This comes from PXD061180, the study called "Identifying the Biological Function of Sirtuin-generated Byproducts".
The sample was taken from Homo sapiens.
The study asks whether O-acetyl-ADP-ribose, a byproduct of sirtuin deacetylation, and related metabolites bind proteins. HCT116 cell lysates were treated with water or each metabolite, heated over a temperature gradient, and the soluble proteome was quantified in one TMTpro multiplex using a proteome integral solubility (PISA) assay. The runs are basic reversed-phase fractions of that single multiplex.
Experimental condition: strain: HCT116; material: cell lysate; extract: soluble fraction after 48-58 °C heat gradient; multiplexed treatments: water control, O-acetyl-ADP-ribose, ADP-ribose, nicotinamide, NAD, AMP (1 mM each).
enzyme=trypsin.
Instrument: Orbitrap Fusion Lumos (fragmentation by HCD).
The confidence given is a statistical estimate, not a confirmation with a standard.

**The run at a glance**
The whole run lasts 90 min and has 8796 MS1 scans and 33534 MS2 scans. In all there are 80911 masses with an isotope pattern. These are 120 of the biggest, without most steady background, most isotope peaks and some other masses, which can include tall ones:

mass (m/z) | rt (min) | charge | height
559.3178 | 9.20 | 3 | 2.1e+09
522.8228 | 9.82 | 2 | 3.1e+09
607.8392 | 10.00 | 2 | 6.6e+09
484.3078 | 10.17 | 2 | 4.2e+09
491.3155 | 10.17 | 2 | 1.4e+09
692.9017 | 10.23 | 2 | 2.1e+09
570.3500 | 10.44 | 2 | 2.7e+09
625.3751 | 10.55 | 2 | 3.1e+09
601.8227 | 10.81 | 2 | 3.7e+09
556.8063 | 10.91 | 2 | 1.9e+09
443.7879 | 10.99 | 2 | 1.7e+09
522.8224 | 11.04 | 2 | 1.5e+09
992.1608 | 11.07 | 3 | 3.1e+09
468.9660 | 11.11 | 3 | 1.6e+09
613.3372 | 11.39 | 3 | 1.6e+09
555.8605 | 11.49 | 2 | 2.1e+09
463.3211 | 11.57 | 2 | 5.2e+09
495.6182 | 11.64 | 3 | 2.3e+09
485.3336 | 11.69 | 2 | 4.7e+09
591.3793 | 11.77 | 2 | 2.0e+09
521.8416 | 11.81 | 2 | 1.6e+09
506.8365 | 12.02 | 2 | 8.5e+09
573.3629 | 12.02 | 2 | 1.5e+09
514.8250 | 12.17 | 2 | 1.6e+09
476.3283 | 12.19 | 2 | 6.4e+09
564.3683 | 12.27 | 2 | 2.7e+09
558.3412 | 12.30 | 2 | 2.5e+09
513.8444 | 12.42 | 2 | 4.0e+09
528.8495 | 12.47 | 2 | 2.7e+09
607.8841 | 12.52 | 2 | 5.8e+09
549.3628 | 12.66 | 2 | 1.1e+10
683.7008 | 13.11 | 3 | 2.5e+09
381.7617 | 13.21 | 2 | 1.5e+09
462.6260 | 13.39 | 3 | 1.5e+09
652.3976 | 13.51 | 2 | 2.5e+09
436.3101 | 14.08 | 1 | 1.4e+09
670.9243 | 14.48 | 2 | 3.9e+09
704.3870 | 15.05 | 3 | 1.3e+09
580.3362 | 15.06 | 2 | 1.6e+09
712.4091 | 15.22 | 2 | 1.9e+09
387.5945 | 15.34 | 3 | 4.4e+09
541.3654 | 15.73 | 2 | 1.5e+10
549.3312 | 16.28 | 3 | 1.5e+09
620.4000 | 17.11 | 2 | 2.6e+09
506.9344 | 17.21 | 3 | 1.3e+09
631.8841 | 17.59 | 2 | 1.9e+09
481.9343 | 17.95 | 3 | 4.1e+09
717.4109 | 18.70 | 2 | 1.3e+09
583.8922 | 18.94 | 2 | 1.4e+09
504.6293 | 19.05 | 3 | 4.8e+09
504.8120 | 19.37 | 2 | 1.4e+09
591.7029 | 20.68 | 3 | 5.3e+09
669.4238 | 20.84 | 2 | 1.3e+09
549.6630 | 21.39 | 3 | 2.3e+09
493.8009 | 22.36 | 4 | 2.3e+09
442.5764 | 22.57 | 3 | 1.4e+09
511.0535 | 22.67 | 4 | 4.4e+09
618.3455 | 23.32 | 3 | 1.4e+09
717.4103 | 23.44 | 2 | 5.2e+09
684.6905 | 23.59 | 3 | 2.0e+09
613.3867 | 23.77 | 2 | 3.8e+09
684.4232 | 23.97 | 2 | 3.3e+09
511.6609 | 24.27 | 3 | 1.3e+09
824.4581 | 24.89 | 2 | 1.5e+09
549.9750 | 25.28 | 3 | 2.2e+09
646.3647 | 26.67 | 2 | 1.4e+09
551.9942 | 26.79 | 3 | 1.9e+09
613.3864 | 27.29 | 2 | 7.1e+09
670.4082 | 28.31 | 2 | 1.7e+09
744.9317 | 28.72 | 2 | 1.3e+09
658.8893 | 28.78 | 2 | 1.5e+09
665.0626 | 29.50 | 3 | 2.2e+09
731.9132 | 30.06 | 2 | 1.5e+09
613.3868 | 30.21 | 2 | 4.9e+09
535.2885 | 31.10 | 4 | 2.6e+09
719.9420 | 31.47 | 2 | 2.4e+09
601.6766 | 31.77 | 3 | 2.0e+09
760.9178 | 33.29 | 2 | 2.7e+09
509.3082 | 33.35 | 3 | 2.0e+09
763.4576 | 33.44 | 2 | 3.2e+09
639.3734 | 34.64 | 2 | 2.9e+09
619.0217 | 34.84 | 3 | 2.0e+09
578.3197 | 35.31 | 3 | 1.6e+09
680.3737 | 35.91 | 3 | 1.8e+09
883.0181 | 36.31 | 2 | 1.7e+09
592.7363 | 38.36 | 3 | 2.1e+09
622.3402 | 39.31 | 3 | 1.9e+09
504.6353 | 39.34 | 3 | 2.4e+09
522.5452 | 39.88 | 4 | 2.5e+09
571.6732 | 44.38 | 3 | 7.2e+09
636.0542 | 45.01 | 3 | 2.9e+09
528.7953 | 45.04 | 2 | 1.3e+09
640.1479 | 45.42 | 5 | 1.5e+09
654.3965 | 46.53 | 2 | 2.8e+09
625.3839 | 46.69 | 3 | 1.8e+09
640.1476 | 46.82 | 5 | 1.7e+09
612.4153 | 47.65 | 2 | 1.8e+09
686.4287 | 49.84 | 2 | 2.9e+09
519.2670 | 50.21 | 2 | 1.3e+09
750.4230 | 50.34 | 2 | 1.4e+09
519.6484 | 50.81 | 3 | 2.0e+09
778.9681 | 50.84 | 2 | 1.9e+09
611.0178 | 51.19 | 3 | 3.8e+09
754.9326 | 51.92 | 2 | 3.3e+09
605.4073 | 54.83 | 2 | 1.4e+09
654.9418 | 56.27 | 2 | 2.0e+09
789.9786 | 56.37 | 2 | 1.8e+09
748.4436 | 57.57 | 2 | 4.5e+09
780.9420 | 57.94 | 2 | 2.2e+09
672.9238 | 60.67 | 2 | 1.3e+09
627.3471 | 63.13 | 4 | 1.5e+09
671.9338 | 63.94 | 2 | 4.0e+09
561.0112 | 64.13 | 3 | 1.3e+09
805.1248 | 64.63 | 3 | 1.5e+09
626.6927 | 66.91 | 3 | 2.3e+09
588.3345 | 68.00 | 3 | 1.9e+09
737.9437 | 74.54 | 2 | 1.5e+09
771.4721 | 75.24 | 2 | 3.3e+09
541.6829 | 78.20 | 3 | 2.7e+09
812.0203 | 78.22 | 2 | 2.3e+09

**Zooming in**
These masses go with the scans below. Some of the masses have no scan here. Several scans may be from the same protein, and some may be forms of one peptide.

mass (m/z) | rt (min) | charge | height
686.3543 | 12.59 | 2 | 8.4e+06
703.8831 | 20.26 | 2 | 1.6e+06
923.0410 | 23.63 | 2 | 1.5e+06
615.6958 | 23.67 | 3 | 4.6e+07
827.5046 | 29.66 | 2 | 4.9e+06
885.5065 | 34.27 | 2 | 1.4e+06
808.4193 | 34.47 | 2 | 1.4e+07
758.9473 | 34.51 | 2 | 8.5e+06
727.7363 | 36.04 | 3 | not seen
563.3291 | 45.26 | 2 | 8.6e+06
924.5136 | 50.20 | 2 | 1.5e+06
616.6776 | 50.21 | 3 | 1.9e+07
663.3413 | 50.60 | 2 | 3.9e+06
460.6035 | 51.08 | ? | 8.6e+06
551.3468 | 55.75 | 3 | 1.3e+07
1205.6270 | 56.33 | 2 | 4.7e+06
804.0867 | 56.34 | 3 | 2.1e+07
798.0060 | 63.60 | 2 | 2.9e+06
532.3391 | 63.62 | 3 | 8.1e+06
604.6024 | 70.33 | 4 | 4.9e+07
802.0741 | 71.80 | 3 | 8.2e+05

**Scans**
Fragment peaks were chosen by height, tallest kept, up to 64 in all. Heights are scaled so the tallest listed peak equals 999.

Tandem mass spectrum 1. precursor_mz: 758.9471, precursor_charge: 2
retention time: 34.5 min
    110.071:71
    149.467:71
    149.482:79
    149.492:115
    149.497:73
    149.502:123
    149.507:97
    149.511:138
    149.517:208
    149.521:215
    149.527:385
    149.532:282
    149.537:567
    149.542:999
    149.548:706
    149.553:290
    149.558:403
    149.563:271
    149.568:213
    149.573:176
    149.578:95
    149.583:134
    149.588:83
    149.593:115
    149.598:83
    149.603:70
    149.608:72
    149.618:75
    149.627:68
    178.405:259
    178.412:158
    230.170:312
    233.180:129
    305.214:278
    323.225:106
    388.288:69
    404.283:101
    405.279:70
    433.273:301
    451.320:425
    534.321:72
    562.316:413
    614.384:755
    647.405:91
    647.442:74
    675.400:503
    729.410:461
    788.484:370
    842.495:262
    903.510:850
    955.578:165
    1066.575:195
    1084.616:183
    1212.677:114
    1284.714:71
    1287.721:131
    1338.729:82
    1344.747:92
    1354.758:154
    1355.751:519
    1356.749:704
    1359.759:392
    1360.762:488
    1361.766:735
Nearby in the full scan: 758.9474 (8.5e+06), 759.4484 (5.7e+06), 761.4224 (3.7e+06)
Possible peptides:
* (+304.21)-QELIDYK(+304.21): firm, 99%
Marked peaks:
  903.510 b5
  614.384 y2
  675.400 b3
  729.410 y3
  451.320 y1
  562.316 b2
  788.484 b4
  433.273 b1
  305.214 intact tag
  842.495 y4
  1066.575 b6
  1084.616 y6
  955.578 y5
  647.405 a3
  534.321 a2
  405.279 a1

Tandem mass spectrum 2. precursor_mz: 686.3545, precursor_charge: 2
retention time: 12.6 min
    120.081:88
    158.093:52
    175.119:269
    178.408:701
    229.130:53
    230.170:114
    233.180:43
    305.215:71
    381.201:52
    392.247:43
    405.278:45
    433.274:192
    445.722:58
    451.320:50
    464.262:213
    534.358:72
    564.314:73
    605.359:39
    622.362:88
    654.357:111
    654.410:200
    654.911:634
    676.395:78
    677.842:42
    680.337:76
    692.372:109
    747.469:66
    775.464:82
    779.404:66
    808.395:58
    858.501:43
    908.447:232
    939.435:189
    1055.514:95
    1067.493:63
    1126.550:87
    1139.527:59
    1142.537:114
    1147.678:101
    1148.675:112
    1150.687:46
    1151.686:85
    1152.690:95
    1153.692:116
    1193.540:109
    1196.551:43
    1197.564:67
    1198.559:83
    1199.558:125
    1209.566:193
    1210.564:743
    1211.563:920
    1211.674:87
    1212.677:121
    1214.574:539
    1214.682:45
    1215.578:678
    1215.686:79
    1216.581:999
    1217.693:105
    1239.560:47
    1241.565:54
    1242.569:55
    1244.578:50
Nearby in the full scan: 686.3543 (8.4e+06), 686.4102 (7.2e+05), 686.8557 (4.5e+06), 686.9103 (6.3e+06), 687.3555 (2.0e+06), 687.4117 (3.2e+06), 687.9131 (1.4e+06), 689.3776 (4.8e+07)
Possible peptides:
* (+304.21)-QMQSEFAAR: firm, 99%
Marked peaks:
  175.119 y1
  908.447 b5
  464.262 y4
  433.274 b1
  939.435 y8
  692.372 b3
  1055.514 b6
  120.081 imm(F)
  1126.550 b7
  680.337 y6
  564.314 b2
  305.215 intact tag
  779.404 b4
  808.395 y7
  229.130 y2-17
  158.093 y1-17
  405.278 a1
  677.842 precursor-17^2

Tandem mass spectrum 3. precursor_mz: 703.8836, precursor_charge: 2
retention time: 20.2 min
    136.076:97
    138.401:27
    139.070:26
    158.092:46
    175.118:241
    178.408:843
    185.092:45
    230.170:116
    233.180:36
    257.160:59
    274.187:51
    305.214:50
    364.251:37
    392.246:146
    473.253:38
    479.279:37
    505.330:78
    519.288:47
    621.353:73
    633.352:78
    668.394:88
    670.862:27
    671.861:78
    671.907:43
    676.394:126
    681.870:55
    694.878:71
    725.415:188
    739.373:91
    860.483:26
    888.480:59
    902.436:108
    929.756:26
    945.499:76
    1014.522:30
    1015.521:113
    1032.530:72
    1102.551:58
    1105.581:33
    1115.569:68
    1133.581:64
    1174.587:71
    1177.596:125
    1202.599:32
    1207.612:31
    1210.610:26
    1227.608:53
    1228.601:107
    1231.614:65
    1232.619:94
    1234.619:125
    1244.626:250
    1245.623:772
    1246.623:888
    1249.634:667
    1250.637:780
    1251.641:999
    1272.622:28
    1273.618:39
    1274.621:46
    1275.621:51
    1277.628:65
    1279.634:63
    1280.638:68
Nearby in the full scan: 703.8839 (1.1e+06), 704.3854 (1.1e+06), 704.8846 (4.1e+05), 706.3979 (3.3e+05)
Possible peptides:
* (+304.21)-SLYGYGSTVR: firm, 99%
Marked peaks:
  175.118 y1
  725.415 b4
  392.246 b1
  1015.521 y9
  902.436 y8
  136.076 imm(Y)
  739.373 y7
  668.394 b3
  505.330 b2
  945.499 b6
  1032.530 b7
  694.878 precursor-18^2
  1115.569 b8-18
  1133.581 b8
  888.480 b5
  257.160 y2-17
  274.187 y2
  305.214 intact tag
  519.288 y5
  158.092 y1-17
  364.251 a1
  1105.581 a8
  1014.522 b7-18
  860.483 a5

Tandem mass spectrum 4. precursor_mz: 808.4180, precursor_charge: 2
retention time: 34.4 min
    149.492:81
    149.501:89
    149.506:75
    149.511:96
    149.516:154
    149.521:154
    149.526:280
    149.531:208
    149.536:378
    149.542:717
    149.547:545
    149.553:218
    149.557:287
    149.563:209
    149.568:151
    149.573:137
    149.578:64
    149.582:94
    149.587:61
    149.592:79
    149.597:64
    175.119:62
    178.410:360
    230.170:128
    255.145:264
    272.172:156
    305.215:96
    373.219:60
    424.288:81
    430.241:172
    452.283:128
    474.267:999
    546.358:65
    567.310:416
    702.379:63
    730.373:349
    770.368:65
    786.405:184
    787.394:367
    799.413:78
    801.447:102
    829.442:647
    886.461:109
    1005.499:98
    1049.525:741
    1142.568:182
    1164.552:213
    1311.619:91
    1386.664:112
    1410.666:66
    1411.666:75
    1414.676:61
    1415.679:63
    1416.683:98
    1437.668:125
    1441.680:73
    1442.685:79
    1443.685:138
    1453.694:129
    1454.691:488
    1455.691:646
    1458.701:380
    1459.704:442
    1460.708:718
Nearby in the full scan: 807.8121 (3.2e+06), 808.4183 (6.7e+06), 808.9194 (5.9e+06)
Possible peptides:
* (+304.21)-FDYVPTDTTPR: firm, 99%
Marked peaks:
  474.267 y4
  1049.525 y9
  829.442 b4
  567.310 b2
  787.394 y7
  730.373 b3
  255.145 y2-17
  1164.552 y10
  1142.568 b7
  272.172 y2
  452.283 b1
  886.461 y8
  801.447 a4
  305.215 intact tag
  424.288 a1
  799.413 precursor-18^2
  770.368 y7-17
  702.379 a3
  175.119 y1
  373.219 y3

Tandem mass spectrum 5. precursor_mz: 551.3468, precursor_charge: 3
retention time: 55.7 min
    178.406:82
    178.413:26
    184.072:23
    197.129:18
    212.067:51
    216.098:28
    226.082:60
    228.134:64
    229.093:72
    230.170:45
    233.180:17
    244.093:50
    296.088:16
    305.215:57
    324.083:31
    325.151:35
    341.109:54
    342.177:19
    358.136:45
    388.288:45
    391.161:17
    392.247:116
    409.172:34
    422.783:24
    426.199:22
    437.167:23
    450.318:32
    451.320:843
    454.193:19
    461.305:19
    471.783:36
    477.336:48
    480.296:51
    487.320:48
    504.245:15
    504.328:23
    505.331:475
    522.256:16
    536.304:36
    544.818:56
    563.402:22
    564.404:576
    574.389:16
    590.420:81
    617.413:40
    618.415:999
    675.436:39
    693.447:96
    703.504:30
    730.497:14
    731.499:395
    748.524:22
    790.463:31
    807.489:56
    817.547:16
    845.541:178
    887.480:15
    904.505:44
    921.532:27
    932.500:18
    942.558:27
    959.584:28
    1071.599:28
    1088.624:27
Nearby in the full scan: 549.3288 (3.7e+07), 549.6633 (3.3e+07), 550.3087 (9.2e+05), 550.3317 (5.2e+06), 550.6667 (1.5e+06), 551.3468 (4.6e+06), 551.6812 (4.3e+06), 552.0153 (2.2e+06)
Possible peptides:
* (+304.21)-SLLLNNELK(+304.21): firm, 99%
Marked peaks:
  618.415 b3
  451.320 y1
  564.404 y2
  505.331 b2
  731.499 b4
  845.541 b5
  392.247 b1
  693.447 y3
  590.420 a3
  229.093 internal NN
  228.134 internal LN
  226.082 internal NE-18
  305.215 intact tag
  807.489 y4
  244.093 internal NE
  477.336 a2
  487.320 b2-18
  358.136 internal NNE
  904.505 y5-17
  675.436 y3-18
  790.463 y4-17
  703.504 a4
  1071.599 b7-17
  959.584 b6
  216.098 internal NE-28
  1088.624 b7
  921.532 y5
  942.558 b6-17
  342.177 internal LNN
  817.547 a5

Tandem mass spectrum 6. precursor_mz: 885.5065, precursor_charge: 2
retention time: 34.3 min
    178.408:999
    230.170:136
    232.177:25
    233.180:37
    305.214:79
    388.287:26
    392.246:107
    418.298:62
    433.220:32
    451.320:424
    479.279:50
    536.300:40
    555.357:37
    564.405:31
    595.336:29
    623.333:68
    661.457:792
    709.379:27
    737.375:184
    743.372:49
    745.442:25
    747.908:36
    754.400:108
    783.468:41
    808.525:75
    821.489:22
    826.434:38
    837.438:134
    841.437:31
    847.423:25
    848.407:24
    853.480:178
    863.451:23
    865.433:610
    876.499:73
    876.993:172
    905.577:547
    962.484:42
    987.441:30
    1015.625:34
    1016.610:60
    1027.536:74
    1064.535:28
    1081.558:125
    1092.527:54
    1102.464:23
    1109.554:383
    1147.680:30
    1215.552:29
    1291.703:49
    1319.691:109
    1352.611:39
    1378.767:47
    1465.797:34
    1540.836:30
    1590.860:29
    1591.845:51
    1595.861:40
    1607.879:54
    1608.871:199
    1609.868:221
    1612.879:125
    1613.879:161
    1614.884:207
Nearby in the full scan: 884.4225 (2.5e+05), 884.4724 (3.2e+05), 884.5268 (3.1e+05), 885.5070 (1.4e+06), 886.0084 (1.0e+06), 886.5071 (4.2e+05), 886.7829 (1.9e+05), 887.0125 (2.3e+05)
Possible peptides:
* (+304.21)-SSGSNQPFPIK(+304.21): firm, 99%
Marked peaks:
  661.457 y3
  865.433 b6
  905.577 y5
  451.320 y1
  1109.554 b8
  737.375 b5
  876.993 precursor-17^2
  837.438 a6
  1081.558 a8
  1319.691 b10
  392.246 b1
  305.214 intact tag
  808.525 y4
  876.499 precursor-18^2
  623.333 b4
  1016.610 y6-17
  1092.527 b8-17
  479.279 b2
  1291.703 a10
  1378.767 y10
  962.484 b7
  536.300 b3
  564.405 y2
  1147.680 y7
  595.336 a4
  709.379 a5
  847.423 b6-18
  848.407 b6-17

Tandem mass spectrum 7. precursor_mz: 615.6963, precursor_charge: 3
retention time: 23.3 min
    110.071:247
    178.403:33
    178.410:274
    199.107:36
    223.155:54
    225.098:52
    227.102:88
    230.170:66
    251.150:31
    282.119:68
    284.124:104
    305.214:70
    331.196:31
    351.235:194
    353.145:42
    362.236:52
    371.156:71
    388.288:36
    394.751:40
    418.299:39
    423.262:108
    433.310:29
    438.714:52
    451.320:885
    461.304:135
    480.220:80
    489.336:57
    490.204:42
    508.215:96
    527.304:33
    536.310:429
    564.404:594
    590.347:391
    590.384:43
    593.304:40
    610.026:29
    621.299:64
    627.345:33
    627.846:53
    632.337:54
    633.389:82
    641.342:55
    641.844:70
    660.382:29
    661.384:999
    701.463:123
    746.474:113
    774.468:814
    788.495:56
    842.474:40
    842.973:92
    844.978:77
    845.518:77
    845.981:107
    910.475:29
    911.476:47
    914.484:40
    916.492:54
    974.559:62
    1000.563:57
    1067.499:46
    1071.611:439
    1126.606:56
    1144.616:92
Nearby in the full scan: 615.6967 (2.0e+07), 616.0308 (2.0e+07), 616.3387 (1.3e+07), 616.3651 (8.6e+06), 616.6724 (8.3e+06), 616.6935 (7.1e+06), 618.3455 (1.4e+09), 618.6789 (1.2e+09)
Possible peptides:
* (+304.21)-GVEAIPEGSHIK(+304.21): firm, 99%
Marked peaks:
  661.384 b4
  451.320 y1
  774.468 b5
  564.404 y2
  1071.611 y7
  536.310 y7^2
  590.347 b3
  110.071 imm(H)
  351.235 y3^2
  461.304 b2
  701.463 y3
  746.474 a5
  423.262 y5^2
  284.124 internal PEG
  508.215 internal PEGSH
  1144.616 b9
  227.102 internal PE
  633.389 a4
  845.518 y5
  371.156 internal PEGS
  641.844 b10^2 13C
  305.214 intact tag
  282.119 internal GSH
  621.299 internal PEGSHI
  974.559 y6
  1000.563 b7
  1126.606 b9-18
  788.495 y4
  641.342 b10^2
  632.337 b10-18^2
  223.155 internal HI-28
  362.236 b1
  225.098 internal SH
  394.751 y4^2
  199.107 internal PE-28
  527.304 y7-18^2
  251.150 internal HI
  610.026 precursor-17^3
  433.310 a2

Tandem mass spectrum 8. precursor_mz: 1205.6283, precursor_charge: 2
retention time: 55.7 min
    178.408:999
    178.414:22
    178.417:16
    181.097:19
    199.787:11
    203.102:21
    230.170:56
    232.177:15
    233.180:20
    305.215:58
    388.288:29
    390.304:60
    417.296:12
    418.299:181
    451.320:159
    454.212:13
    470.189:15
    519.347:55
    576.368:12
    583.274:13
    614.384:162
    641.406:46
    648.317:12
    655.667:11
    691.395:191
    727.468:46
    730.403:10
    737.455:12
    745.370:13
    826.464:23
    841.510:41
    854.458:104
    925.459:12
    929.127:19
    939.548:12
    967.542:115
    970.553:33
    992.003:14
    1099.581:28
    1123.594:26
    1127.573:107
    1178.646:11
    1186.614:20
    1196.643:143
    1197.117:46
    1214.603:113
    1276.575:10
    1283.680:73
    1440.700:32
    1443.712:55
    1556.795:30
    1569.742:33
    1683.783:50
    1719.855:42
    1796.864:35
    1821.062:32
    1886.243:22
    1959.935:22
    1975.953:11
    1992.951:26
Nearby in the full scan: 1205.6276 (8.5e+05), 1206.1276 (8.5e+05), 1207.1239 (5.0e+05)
Possible peptides:
* (+304.21)-ITGDYLC(+57.02)SPEENIYK(+304.21): firm, 99%
Marked peaks:
  691.395 b4
  418.299 b1
  614.384 y2
  451.320 y1
  1196.643 y7
  967.542 b6
  1214.603 b8
  1127.573 b7
  854.458 b5
  1283.680 y8
  390.304 a1
  305.215 intact tag
  1443.712 y9
  519.347 b2
  1683.783 b12
  727.468 y3
  1197.117 precursor-17^2
  1719.855 y11
  841.510 y4
  1796.864 b13
  1569.742 b11
  970.553 y5
  1440.700 b10
  1556.795 y10
  1099.581 a7
  1992.951 y14
  826.464 a5
  1959.935 b14
  1186.614 a8
  470.189 internal PEEN
  583.274 internal PEENI
  576.368 b3
  939.548 a6
  1178.646 y7-18

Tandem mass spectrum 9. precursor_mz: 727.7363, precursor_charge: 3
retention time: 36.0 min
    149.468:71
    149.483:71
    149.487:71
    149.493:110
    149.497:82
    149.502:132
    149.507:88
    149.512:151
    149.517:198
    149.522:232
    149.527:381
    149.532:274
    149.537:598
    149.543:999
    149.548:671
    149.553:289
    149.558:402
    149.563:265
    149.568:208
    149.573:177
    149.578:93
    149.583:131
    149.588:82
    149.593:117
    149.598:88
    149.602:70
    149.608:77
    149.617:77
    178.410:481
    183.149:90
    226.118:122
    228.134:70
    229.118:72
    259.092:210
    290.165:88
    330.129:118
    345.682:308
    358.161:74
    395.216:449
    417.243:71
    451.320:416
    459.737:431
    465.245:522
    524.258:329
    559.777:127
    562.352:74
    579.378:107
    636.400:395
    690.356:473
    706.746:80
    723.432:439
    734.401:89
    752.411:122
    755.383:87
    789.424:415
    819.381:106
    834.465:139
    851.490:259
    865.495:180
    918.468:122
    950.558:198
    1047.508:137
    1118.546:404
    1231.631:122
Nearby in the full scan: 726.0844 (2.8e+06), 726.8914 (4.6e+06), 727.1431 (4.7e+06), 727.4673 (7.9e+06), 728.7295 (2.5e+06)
Possible peptides:
* (+304.21)-C(+57.02)PQVEEAIVQSGQK(+304.21): firm, 99%
Marked peaks:
  465.245 b1
  690.356 b3
  723.432 y4
  451.320 y1
  789.424 b4
  1118.546 b7
  636.400 y3
  851.490 y5
  950.558 y6
  834.465 y5-17
  1047.508 b6
  918.468 b5
  1231.631 b8
  330.129 internal EEA
  579.378 y2
  358.161 internal VEE
  562.352 y2-17
  417.243 y5-18^2

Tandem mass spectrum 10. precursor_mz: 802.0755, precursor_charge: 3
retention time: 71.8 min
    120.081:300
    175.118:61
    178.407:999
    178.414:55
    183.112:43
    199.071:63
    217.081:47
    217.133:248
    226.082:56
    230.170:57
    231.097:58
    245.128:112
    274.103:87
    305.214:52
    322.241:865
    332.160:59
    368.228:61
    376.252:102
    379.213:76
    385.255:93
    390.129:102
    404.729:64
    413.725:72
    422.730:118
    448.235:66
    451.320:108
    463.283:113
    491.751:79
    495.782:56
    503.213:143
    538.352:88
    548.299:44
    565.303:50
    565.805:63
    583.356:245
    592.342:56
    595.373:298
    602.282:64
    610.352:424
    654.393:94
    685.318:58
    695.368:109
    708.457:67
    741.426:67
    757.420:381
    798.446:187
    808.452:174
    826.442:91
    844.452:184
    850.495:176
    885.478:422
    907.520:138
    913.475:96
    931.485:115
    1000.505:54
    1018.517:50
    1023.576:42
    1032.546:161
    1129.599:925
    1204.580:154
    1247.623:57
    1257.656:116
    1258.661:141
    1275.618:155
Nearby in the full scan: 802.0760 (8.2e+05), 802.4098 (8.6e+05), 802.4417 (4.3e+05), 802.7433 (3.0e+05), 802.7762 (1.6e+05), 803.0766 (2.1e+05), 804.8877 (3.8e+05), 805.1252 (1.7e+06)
Possible peptides:
* (+304.21)-ASFFSSSEGAPFSGSAPTPLR: firm, 99%
Marked peaks:
  1129.599 y11
  610.352 b3
  885.478 y9
  757.420 b4
  120.081 imm(F)
  217.133 internal PF-28
  583.356 y5
  798.446 y8
  844.452 b5
  1032.546 y10
  1275.618 b10
  1204.580 b9
  1258.661 y13 13C
  1257.656 y13
  931.485 b6
  463.283 b2
  245.128 internal PF
  376.252 b1
  913.475 b6-18
  654.393 y6
  385.255 y3
  826.442 b5-18
  274.103 internal SEG
  741.426 y7
  565.805 y11^2 13C
  199.071 internal SE-18
  368.228 y3-17
  175.118 y1
  332.160 internal PFS
  1247.623 a10
  592.342 b3-18
  1000.505 b7-18
  305.214 intact tag
  565.303 y11^2
  1018.517 b7
  217.081 internal SE

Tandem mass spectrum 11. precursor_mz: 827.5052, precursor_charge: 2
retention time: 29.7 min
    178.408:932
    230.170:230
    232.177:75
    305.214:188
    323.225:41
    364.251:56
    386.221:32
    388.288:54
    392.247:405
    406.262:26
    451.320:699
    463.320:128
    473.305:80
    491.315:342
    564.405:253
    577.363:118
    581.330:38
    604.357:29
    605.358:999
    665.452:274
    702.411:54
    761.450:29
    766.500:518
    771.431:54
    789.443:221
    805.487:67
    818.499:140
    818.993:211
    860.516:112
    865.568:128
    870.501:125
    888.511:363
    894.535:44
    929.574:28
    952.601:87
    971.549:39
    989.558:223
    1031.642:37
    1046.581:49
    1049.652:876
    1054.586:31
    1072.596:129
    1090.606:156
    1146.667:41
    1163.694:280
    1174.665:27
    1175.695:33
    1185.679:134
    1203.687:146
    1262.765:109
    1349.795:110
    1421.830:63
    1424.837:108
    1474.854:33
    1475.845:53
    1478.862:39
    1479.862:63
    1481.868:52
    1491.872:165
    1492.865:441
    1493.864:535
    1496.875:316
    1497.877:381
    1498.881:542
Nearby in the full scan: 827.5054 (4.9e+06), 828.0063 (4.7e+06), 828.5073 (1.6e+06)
Possible peptides:
* (+304.21)-SVNPSVTTIK(+304.21): firm, 99%
Marked peaks:
  605.358 b3
  1049.652 y7
  451.320 y1
  766.500 y4
  392.247 b1
  888.511 b6
  491.315 b2
  1163.694 y8
  665.452 y3
  564.405 y2
  989.558 b7
  789.443 b5
  818.993 precursor-17^2
  305.214 intact tag
  1090.606 b8
  1203.687 b9
  818.499 precursor-18^2
  1185.679 b9-18
  1072.596 b8-18
  463.320 a2
  865.568 y5
  870.501 b6-18
  577.363 a3
  860.516 a6
  1262.765 y9
  952.601 y6
  473.305 b2-18
  364.251 a1
  702.411 b4
  771.431 b5-18
  1146.667 y8-17
  971.549 b7-18
  1031.642 y7-18
  1175.695 a9
  761.450 a5

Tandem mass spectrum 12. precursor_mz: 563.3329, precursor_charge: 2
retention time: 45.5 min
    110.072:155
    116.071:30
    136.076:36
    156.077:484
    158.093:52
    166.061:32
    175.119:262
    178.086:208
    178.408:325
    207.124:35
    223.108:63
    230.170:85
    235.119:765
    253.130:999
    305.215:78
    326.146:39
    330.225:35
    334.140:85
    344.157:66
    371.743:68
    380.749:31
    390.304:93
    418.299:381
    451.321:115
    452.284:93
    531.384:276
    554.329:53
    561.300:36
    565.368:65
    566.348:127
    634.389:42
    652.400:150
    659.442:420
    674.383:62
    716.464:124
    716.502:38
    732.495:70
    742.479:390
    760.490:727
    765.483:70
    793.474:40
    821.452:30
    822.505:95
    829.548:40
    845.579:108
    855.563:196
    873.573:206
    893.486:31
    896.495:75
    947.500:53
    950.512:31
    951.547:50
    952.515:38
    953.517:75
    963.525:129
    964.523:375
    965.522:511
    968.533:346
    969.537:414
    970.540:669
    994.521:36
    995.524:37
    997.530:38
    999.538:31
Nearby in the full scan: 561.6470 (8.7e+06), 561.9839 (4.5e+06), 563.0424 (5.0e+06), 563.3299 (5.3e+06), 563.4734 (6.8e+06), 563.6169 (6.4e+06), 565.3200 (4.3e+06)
Possible peptides:
* (+304.21)-FLSLGER: good, 85%
Marked peaks:
  175.119 y1
  652.400 b3
  822.505 b5
  452.284 b1
  305.215 intact tag
  765.483 b4
  344.157 y3-17
  565.368 b2
  674.383 y6
  554.329 precursor-18^2
  158.093 y1-17
  951.547 b6
  634.389 b3-18
  561.300 y5

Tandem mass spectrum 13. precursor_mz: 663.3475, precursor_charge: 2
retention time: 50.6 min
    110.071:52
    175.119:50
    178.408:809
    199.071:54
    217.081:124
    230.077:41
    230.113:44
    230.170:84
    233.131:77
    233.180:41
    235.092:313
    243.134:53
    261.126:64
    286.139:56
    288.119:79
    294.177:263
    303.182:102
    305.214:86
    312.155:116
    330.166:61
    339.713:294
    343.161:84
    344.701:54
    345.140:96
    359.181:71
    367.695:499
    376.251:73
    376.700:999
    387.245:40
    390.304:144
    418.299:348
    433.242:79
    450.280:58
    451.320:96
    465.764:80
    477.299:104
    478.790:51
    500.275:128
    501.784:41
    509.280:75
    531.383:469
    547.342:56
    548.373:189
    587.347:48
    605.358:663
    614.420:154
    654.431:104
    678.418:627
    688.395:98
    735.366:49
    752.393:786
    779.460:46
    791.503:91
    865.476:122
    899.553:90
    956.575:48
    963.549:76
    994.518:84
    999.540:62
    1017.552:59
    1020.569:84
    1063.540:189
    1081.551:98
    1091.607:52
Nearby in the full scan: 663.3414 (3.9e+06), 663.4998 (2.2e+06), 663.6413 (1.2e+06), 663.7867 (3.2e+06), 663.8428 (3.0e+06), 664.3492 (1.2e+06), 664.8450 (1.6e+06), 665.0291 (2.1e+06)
Possible peptides: unassigned

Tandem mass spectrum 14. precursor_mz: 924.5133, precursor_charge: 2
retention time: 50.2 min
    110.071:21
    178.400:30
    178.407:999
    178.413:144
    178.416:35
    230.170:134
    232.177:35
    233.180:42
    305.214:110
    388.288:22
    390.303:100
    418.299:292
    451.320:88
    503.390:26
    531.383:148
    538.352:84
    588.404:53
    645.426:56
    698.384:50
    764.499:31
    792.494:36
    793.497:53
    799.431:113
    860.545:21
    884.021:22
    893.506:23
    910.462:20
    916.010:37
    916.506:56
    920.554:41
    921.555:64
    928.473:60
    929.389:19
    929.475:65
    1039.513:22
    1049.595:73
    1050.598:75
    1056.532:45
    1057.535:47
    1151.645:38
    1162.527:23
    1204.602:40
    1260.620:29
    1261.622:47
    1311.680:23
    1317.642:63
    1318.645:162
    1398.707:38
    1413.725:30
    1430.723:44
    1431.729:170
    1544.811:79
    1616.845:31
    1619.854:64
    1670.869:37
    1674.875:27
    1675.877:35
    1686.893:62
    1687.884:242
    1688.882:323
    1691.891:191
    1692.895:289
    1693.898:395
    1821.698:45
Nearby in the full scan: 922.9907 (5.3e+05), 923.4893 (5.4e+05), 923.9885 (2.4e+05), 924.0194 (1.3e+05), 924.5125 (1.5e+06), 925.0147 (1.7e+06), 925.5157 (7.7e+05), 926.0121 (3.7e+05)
Possible peptides:
* (+304.21)-LLGGFQETC(+57.02)SK(+304.21): firm, 99%
Marked peaks:
  418.299 b1
  531.383 b2
  799.431 y4
  305.214 intact tag
  390.303 a1
  451.320 y1
  538.352 y2
  1050.598 b7 13C
  1049.595 b7
  929.475 y5 13C
  1317.642 y9
  928.473 y5
  645.426 b4
  588.404 b3
  698.384 y3
  1057.535 y6 13C
  1056.532 y6
  1430.723 y10
  920.554 b6
  792.494 b5
  764.499 a5
  1260.620 y8
  503.390 a2
  1039.513 y6-17
  910.462 y5-18

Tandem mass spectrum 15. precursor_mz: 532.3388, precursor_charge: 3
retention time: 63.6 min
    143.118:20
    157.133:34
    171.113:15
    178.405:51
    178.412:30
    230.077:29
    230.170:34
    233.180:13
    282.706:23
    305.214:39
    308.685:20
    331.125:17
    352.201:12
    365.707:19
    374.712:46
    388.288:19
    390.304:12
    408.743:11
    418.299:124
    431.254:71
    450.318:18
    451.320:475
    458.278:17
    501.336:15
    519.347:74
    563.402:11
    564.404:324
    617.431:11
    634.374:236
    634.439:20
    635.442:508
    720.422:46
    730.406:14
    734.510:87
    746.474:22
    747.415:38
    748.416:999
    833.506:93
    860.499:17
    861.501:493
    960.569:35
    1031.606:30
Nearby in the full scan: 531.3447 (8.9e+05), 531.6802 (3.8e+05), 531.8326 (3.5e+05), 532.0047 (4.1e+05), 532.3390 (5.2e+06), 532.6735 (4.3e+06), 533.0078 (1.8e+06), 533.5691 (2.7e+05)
Possible peptides:
* (+304.21)-LTDNLVALK(+304.21): firm, 99%
Marked peaks:
  748.416 b4
  635.442 y3
  861.501 b5
  451.320 y1
  564.404 y2
  634.374 b3
  418.299 b1
  833.506 a5
  734.510 y4
  519.347 b2
  720.422 a4
  305.214 intact tag
  960.569 b6
  1031.606 b7
  230.077 internal DN
  282.706 y2^2
  143.118 internal VA-28
  331.125 internal TDN
  171.113 internal VA
  501.336 b2-18
  730.406 b4-18
  390.304 a1
  617.431 y3-18

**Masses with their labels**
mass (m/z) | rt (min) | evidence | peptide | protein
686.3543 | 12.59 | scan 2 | (+304.21)-QMQSEFAAR | GOLGA5
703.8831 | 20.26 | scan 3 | (+304.21)-SLYGYGSTVR | MIER1
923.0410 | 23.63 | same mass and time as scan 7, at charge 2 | (+304.21)-GVEAIPEGSHIK(+304.21) | MIER1
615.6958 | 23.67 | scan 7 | (+304.21)-GVEAIPEGSHIK(+304.21) | MIER1
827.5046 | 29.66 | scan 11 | (+304.21)-SVNPSVTTIK(+304.21) | GOLGA5
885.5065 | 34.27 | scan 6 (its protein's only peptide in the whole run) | (+304.21)-SSGSNQPFPIK(+304.21) | ZDHHC20 (rests on one peptide)
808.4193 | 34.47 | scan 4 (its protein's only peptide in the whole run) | (+304.21)-FDYVPTDTTPR | MORC2 (rests on one peptide)
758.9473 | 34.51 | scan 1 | (+304.21)-QELIDYK(+304.21) | GOLGA5
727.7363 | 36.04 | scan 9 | (+304.21)-C(+57.02)PQVEEAIVQSGQK(+304.21) | GNL3
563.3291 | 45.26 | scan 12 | (+304.21)-FLSLGER | CDK16
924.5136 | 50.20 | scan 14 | (+304.21)-LLGGFQETC(+57.02)SK(+304.21) | GNL3
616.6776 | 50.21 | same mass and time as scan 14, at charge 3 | (+304.21)-LLGGFQETC(+57.02)SK(+304.21) | GNL3
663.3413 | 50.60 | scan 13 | unlabelled | -
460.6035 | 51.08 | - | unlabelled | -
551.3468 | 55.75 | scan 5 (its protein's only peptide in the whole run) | (+304.21)-SLLLNNELK(+304.21) | TXNDC11 (rests on one peptide)
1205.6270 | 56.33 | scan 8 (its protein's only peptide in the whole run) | (+304.21)-ITGDYLC(+57.02)SPEENIYK(+304.21) | UNC119 (rests on one peptide)
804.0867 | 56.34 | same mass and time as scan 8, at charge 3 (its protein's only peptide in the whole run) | (+304.21)-ITGDYLC(+57.02)SPEENIYK(+304.21) | UNC119 (rests on one peptide)
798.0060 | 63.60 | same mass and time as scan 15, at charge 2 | (+304.21)-LTDNLVALK(+304.21) | CDK16
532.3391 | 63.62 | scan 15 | (+304.21)-LTDNLVALK(+304.21) | CDK16
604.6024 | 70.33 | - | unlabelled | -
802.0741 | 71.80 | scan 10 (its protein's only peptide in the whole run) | (+304.21)-ASFFSSSEGAPFSGSAPTPLR | AHDC1 (rests on one peptide)

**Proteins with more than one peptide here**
- Scans 1, 2 and 11: 3 peptides of Golgin subfamily A member 5 (GOLGA5, Q8TBA6). These scans cover residues 160-169, 370-378 and 426-432 of its 731 residues.
- Scans 3 and 7: 2 peptides of Mesoderm induction early response protein 1 (MIER1, Q8N108). These scans cover residues 71-80 and 240-251 of its 512 residues.
- Scans 9 and 14: 2 peptides of Guanine nucleotide-binding protein-like 3 (GNL3, Q9BVP2). These scans cover residues 158-171 and 243-253 of its 549 residues.
- Scans 12 and 15: 2 peptides of Cyclin-dependent kinase 16 (CDK16, Q00536). These scans cover residues 186-194 and 446-452 of its 496 residues.